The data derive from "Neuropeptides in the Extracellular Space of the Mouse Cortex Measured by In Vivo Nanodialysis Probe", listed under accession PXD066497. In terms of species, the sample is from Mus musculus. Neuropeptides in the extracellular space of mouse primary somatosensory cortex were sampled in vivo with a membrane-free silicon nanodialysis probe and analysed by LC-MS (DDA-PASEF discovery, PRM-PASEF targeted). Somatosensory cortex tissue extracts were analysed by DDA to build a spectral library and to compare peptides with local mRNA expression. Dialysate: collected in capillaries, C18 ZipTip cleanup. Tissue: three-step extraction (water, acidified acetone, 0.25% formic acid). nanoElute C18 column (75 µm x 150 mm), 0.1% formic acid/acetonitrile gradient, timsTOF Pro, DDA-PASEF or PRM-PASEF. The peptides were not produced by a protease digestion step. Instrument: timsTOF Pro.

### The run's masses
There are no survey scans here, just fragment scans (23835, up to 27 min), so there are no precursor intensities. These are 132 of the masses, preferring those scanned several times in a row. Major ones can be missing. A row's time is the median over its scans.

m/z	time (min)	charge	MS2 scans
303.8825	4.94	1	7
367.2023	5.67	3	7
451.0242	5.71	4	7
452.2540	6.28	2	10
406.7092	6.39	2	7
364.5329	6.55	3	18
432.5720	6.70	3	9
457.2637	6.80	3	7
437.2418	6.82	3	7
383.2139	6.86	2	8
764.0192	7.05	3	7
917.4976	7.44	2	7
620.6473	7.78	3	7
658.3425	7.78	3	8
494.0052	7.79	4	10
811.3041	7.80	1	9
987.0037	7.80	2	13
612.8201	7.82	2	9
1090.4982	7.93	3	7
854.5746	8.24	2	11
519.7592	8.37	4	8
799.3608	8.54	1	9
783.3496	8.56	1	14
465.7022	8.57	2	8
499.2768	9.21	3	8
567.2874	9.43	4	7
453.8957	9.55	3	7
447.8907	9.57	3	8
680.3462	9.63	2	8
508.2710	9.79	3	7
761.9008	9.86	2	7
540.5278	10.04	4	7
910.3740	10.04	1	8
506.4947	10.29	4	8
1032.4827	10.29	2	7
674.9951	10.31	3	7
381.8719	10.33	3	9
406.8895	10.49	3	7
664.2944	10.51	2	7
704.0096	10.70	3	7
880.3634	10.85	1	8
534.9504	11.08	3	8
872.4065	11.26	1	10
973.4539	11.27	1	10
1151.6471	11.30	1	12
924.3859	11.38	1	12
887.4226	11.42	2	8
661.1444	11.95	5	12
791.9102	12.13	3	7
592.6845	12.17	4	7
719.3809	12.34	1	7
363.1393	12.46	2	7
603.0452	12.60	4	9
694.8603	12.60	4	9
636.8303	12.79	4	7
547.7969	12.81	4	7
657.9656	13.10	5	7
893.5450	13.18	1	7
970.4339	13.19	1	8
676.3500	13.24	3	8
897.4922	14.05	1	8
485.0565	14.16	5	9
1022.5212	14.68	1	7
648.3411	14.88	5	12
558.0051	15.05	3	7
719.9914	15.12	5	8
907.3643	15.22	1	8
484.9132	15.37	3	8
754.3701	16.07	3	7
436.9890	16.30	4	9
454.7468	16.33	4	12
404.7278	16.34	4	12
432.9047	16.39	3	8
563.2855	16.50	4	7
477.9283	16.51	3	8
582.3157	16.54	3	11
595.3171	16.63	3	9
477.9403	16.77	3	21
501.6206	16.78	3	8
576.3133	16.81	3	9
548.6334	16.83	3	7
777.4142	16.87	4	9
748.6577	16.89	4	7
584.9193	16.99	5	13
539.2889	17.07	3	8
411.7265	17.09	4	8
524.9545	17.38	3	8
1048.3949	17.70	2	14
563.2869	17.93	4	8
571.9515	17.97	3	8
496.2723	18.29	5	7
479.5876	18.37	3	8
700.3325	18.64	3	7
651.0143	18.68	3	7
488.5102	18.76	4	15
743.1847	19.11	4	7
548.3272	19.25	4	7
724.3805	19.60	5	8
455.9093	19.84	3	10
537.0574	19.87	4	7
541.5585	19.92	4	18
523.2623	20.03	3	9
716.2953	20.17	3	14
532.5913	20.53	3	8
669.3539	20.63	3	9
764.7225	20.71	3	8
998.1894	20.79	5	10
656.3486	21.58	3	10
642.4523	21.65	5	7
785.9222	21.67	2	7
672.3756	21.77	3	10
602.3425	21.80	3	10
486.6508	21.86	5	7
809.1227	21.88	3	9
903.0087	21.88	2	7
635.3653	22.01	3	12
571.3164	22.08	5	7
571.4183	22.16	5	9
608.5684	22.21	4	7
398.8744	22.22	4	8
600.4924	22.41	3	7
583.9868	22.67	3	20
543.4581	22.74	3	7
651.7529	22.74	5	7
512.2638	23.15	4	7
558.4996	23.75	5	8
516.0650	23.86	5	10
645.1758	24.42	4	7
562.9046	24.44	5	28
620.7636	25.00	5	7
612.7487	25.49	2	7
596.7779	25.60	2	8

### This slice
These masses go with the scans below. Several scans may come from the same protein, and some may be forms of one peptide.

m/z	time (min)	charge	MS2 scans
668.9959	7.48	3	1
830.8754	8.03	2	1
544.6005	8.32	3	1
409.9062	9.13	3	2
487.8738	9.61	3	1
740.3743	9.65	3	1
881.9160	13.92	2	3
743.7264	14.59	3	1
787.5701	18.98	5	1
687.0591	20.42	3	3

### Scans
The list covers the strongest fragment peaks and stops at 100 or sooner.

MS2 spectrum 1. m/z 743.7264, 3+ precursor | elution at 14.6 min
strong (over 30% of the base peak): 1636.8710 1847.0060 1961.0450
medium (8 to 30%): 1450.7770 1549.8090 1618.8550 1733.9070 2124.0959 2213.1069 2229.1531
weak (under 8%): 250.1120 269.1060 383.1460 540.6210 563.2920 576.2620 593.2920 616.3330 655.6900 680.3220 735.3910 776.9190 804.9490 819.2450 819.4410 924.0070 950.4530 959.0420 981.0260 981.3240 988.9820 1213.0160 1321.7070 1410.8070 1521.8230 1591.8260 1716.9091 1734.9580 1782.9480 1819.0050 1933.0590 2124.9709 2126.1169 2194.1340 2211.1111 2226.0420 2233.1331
Rank 1: PEKRPFERLPAEVSPINYS
Reliability: 0.90
Source protein: Puromycin-sensitive aminopeptidase (Npepps, Q11011)
Matched peaks: b17 (1961.0450); b16 (1847.0060); b14 (1636.8710); b14-H2O (1618.8550); b12 (1450.7770); b18 (2124.0959); precursor (2229.1531); b15 (1733.9070); a16 (1819.0050); b17++ (981.0260); y5-NH3 (576.2620); b16++ (924.0070); y5 (593.2920); a17 (1933.0590); b15-NH3 (1716.9091); y6 (680.3220)

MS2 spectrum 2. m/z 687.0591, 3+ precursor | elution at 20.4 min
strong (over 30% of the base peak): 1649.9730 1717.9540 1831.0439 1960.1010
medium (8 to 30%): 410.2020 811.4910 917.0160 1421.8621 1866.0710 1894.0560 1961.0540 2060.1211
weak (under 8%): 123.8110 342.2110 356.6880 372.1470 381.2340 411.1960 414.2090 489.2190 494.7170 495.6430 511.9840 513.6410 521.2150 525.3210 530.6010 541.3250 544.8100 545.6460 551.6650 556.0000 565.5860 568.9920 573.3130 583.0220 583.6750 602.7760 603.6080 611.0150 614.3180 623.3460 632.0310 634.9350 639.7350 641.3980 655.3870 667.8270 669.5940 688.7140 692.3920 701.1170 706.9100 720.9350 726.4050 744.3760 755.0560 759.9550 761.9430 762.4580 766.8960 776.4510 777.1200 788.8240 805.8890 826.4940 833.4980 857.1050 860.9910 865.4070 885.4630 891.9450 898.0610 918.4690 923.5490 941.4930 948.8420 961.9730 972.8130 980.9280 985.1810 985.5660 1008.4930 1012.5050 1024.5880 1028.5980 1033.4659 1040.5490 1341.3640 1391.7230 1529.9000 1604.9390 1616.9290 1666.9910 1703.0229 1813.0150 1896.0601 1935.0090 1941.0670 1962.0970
Rank 1: VELTSLKGRERLGPIPFF
Reliability: 0.85
Could also be: other (prob. 0.15)
Source protein: Adenine phosphoribosyltransferase (Aprt, P08030)
Matched peaks: y16 (1831.0439); b15 (1649.9730); y17 (1960.1010); y15 (1717.9540); b17 (1894.0560); y3 (410.2020); y16-H2O (1813.0150); y14 (1616.9290); y13 (1529.9000); b14-H2O++ (759.9550)

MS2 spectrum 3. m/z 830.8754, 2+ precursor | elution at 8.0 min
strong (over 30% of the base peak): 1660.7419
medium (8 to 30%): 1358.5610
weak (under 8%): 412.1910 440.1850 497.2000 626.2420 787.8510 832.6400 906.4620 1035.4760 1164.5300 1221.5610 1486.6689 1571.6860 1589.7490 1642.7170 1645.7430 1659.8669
Rank 1: SSGAHGEEGSARMWKA
Reliability: 0.90
Source protein: Cytochrome c oxidase subunit 6A1, mitochondrial (Cox6a1, P43024)
Matched peaks: precursor (1660.7419); b15 (1571.6860); y11 (1221.5610); y8 (906.4620); a5 (412.1910); b5 (440.1850); b7 (626.2420); b6 (497.2000); y14 (1486.6689); y10 (1164.5300); y9 (1035.4760)

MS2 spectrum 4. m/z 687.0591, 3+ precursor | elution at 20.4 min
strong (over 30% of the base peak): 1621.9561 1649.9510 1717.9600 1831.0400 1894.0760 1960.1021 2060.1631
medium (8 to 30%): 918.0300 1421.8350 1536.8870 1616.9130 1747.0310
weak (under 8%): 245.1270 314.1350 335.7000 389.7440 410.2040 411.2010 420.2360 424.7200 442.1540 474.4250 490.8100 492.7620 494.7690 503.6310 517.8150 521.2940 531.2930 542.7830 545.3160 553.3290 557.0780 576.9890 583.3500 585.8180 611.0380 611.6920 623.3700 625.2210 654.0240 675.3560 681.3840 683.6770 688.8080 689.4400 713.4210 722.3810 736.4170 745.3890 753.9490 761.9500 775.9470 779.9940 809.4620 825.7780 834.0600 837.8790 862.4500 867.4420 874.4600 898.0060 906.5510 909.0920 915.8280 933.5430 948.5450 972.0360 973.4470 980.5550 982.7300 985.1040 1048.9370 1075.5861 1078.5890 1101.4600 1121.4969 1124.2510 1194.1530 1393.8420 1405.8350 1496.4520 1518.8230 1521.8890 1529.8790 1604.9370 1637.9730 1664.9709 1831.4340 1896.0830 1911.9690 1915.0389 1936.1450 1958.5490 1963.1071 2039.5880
The same precursor as scan 2 and at about the same time. Recurring here: that scan's b15, b17, y3, y13, y14, y15, y16 and y17.
Rank 1: VELTSLKGRERLGPIPFF
Reliability: 0.99
Source protein: Adenine phosphoribosyltransferase (Aprt, P08030)
Matched peaks: y16 (1831.0400); b15 (1649.9510); y15 (1717.9600); y17 (1960.1021); a15 (1621.9561); b17 (1894.0760); y14 (1616.9130); b14 (1536.8870); b16 (1747.0310); y3 (410.2040); precursor-NH3+++ (681.3840); y17++ (980.5550); y17-NH3++ (972.0360); y13 (1529.8790); y9 (1075.5861); internal PF (245.1270)

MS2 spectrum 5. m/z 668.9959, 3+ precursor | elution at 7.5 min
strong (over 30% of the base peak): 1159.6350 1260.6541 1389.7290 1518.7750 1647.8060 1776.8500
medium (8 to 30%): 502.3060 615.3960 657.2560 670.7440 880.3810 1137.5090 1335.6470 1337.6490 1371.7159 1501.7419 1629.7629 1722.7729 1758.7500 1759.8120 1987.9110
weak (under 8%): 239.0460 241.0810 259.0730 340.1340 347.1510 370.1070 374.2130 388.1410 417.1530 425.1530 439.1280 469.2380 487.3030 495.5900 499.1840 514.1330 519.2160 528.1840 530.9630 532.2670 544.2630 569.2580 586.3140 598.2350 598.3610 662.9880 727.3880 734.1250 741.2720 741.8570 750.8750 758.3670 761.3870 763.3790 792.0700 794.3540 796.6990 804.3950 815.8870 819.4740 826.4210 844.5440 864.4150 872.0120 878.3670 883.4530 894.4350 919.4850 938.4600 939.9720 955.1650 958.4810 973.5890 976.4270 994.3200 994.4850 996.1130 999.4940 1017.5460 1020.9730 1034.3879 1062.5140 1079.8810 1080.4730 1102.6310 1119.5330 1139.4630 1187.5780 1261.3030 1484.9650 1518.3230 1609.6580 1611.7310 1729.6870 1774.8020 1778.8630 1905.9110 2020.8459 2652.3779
Rank 1: EVEEEETGEETKIKARQ
Reliability: 0.99
Source protein: Nucleosome assembly protein 1-like 1 (Nap1l1, P28656)
Matched peaks: y15 (1776.8500); y13 (1518.7750); y14 (1647.8060); y12 (1389.7290); y10 (1159.6350); y15-NH3 (1759.8120); y5 (615.3960); y12-H2O (1371.7159); y4 (502.3060); y13-NH3 (1501.7419); precursor-H2O+++ (662.9880); y7 (844.5440); b5-H2O (598.2350); y5-NH3 (598.3610); y13-H2O++ (750.8750); y9 (1102.6310); y8 (973.5890); y14-NH3++ (815.8870); y3 (374.2130); y16++ (938.4600)

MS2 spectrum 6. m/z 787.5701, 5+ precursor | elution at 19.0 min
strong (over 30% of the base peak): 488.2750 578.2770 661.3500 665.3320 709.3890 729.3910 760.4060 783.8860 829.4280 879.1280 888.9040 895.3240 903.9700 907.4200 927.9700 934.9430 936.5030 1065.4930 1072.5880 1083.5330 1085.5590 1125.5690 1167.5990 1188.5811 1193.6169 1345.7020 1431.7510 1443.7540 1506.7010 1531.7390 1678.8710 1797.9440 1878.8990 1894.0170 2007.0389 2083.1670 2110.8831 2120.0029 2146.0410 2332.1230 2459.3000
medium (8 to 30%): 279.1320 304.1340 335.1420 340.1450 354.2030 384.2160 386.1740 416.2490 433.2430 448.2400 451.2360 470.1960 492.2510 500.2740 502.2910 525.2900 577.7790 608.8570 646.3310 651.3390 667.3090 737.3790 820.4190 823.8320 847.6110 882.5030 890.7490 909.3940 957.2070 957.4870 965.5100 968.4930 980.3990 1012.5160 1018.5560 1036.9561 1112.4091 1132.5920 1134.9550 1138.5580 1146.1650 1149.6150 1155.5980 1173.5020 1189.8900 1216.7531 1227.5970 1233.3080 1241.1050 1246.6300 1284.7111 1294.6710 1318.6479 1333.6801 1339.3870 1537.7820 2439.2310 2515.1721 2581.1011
Rank 1: none found

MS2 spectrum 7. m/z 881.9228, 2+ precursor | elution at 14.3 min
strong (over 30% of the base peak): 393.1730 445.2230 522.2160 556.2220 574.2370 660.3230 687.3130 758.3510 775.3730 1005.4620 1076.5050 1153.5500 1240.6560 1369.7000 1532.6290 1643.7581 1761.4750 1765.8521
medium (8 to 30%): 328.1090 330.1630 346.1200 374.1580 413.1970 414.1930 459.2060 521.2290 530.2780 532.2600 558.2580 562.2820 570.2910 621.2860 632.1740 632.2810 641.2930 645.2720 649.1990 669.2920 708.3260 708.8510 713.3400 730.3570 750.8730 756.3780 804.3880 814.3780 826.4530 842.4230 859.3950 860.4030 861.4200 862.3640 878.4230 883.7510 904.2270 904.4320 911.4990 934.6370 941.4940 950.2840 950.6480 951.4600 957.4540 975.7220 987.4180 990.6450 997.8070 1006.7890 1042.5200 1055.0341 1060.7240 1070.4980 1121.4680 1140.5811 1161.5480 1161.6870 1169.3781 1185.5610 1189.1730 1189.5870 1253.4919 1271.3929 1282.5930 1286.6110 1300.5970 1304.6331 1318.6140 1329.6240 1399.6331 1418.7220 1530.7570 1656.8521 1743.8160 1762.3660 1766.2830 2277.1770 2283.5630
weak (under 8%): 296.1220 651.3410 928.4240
Rank 1: ETDIDIATEDKSPIDT
Reliability: 0.90
Source protein: Phosphodiesterase (Pde4b, B1AWC9)
Matched peaks: y10 (1076.5050); b15 (1643.7581); y9 (1005.4620); b5 (574.2370); b6 (687.3130); y7 (775.3730); y4 (445.2230); b5-H2O (556.2220); b7 (758.3510); b6-H2O (669.2920); y8 (904.4320); y11 (1189.5870); b4 (459.2060); b12 (1318.6140); b3 (346.1200); y12 (1304.6331); b8 (859.3950); b12-H2O (1300.5970); b3-H2O (328.1090); internal SPID (413.1970); b13++ (708.3260); y3-H2O (330.1630); a7 (730.3570); y12-H2O (1286.6110); y5 (532.2600)
Likely also present: VMPSPKVSDTVVEPYN (2+), giving y2 (296.1220); y3 (393.1730); y4 (522.2160); y5 (621.2860); b10 (1042.5200); b12 (1240.6560); b13 (1369.7000)

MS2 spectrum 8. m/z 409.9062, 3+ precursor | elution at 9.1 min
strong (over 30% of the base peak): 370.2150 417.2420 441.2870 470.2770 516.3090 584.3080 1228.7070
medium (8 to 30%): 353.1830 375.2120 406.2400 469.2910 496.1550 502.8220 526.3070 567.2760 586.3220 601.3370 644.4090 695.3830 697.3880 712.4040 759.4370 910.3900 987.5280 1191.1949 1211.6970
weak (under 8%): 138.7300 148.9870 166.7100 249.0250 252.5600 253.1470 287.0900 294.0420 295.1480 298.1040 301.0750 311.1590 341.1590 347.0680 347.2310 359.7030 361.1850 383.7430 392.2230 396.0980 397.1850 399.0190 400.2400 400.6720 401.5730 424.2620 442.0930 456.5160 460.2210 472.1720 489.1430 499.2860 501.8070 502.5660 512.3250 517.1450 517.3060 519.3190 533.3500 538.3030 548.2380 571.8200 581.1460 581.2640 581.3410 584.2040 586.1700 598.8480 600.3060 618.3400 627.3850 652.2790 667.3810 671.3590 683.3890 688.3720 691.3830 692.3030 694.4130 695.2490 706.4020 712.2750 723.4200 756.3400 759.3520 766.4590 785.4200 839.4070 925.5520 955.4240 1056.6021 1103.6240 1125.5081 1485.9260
Rank 1: RVNVDKVLER
Reliability: 0.95
Source protein: Vesicle-associated membrane protein 2 (Vamp2, P63044) (or a close relative)
Matched peaks: y4 (516.3090); y3 (417.2420); b5 (584.3080); b3 (370.2150); a4 (441.2870); y5 (644.4090); y6 (759.4370); b6 (712.4040); b7++ (406.2400); b4 (469.2910); b6-NH3 (695.3830); b5-NH3 (567.2760); y4-NH3 (499.2860); y5-NH3 (627.3850)

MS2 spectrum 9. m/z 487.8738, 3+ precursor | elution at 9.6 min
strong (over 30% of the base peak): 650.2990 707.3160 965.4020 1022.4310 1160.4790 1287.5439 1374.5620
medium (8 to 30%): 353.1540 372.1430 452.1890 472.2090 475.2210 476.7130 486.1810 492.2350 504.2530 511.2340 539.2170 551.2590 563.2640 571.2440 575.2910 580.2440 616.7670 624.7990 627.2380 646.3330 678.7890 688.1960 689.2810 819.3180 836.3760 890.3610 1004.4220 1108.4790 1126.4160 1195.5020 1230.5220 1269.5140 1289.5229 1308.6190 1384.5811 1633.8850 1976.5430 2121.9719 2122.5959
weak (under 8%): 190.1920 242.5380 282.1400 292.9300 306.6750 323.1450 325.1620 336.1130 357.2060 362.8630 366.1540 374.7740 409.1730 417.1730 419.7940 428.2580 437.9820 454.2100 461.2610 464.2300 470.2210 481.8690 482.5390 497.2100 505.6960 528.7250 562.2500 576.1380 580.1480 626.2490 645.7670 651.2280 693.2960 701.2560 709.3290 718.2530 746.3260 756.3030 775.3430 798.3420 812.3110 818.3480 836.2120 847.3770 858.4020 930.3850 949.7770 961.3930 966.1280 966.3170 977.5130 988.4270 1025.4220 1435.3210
Compared with scan 3, the neutral mass is about 199.14 Da lighter. Shared peaks include that scan's b6 and b7. Shifted by that mass: that scan's y8 to 707.3160 (y6 here), y10 to 965.4020 (y8 here), y11 to 1022.4310 (y9 here), y14 to 1287.5439 (y12 here).
Rank 1: SSGAHGEEGSARMW
Reliability: 0.99
Source protein: Cytochrome c oxidase subunit 6A1, mitochondrial (Cox6a1, P43024)
Matched peaks: y13 (1374.5620); y12 (1287.5439); y9 (1022.4310); y6 (707.3160); y5 (650.2990); y8 (965.4020); y7 (836.3760); y4 (563.2640); y12-H2O (1269.5140); y10-H2O++ (571.2440); y10++ (580.2440); y13-H2O++ (678.7890); y9-H2O (1004.4220); y11 (1230.5220); b12-H2O (1108.4790); internal SGAH (353.1540); y3 (492.2350); b7 (626.2490); precursor-H2O+++ (481.8690); b6 (497.2100); y4++ (282.1400); y7-H2O (818.3480); internal GAHG (323.1450); b9 (812.3110)

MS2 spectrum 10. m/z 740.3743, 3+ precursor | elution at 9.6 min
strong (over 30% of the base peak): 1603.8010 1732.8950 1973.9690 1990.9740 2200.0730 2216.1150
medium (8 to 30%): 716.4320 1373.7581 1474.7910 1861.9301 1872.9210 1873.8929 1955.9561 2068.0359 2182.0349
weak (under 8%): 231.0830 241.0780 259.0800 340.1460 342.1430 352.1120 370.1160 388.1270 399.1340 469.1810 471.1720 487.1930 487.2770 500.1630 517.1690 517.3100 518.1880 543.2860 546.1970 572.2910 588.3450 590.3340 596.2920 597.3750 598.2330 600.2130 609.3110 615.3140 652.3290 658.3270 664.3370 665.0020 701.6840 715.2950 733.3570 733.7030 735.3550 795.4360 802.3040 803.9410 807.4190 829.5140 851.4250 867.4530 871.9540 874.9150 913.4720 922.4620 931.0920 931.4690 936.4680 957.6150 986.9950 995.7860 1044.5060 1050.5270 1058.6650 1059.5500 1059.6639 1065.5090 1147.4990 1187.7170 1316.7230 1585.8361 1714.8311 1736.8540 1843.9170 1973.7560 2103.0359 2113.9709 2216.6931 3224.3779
Compared with scan 5, this peptide measures about 214.14 Da heavier. Shifted by that mass: scan 5's y3 to 588.3450 (y5 here), y4 to 716.4320 (y6 here), y5 to 829.5140 (y7 here), y7 to 1058.6650 (y9 here), y8 to 1187.7170 (y10 here).
Rank 1: EVEEEETGEETKIKARQLT
Reliability: 0.99
Source protein: Nucleosome assembly protein 1-like 1 (Nap1l1, P28656)
Matched peaks: y17 (1990.9740); y17-NH3 (1973.9690); y15 (1732.8950); y13 (1474.7910); y16 (1861.9301); y12 (1373.7581); y6 (716.4320); y5 (588.3450); y16-H2O (1843.9170); y7 (829.5140); y14-H2O (1585.8361); b3-H2O (340.1460); y10 (1187.7170); y11 (1316.7230); y16++ (931.4690); b4-H2O (469.1810); b4 (487.1930); y8 (957.6150); y4 (517.3100); y9 (1058.6650); b5-H2O (598.2330); y17-H2O++ (986.9950); y16-H2O++ (922.4620); b18++ (1050.5270)

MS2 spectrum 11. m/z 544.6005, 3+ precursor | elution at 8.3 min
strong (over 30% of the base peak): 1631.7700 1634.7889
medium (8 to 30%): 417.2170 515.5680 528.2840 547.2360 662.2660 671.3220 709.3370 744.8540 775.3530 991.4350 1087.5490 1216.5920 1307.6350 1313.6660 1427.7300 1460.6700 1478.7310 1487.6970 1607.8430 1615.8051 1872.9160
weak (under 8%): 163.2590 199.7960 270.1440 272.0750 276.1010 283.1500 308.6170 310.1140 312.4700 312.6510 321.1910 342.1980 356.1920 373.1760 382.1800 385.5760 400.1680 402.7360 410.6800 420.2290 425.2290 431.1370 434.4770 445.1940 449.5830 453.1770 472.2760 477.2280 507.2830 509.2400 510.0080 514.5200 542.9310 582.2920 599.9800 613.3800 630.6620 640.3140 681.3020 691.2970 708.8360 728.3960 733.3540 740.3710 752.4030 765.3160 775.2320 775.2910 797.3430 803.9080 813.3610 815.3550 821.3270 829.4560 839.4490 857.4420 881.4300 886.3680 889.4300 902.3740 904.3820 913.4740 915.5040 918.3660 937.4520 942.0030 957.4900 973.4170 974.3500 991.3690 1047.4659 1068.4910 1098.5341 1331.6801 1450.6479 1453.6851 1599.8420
Rank 1: RDQKLSELDDRADA
Reliability: 0.90
Source protein: Vesicle-associated membrane protein 2 (Vamp2, P63044) (or a close relative)
Matched peaks: y6 (662.2660); y7 (775.3530); y9 (991.4350); b4 (528.2840); y5 (547.2360); b12 (1427.7300); y8 (904.3820); b6 (728.3960); b7 (857.4420); b7-H2O (839.4490); b5++ (321.1910); b6-NH3++ (356.1920); y8-H2O (886.3680); b7-H2O++ (420.2290); b3-H2O (382.1800); y9-H2O (973.4170)

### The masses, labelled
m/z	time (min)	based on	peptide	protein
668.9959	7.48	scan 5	EVEEEETGEETKIKARQ	Nap1l1
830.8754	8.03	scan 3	SSGAHGEEGSARMWKA	Cox6a1
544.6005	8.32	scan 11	RDQKLSELDDRADA	Vamp2 (or a close relative)
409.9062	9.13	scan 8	RVNVDKVLER	Vamp2 (or a close relative)
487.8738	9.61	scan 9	SSGAHGEEGSARMW	Cox6a1
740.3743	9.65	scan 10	EVEEEETGEETKIKARQLT	Nap1l1
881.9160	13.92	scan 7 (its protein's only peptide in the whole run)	ETDIDIATEDKSPIDT	Pde4b (rests on one peptide)
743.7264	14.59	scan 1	PEKRPFERLPAEVSPINYS	Npepps
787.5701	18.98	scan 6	unknown	-
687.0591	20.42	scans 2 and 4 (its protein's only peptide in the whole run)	VELTSLKGRERLGPIPFF	Aprt (rests on one peptide)

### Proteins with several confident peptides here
- Scans 3 and 9: 2 peptides of Cytochrome c oxidase subunit 6A1, mitochondrial (Cox6a1, P43024). These scans cover residues 27-42 of its 111 residues.
- Scans 5 and 10: 2 peptides of Nucleosome assembly protein 1-like 1 (Nap1l1, P28656). These scans cover residues 21-39 of its 391 residues.
- Scans 8 and 11: 2 peptides of Vesicle-associated membrane protein 2 (Vamp2, P63044). These scans cover residues 47-69 of its 116 residues. Each could also come from a close relative.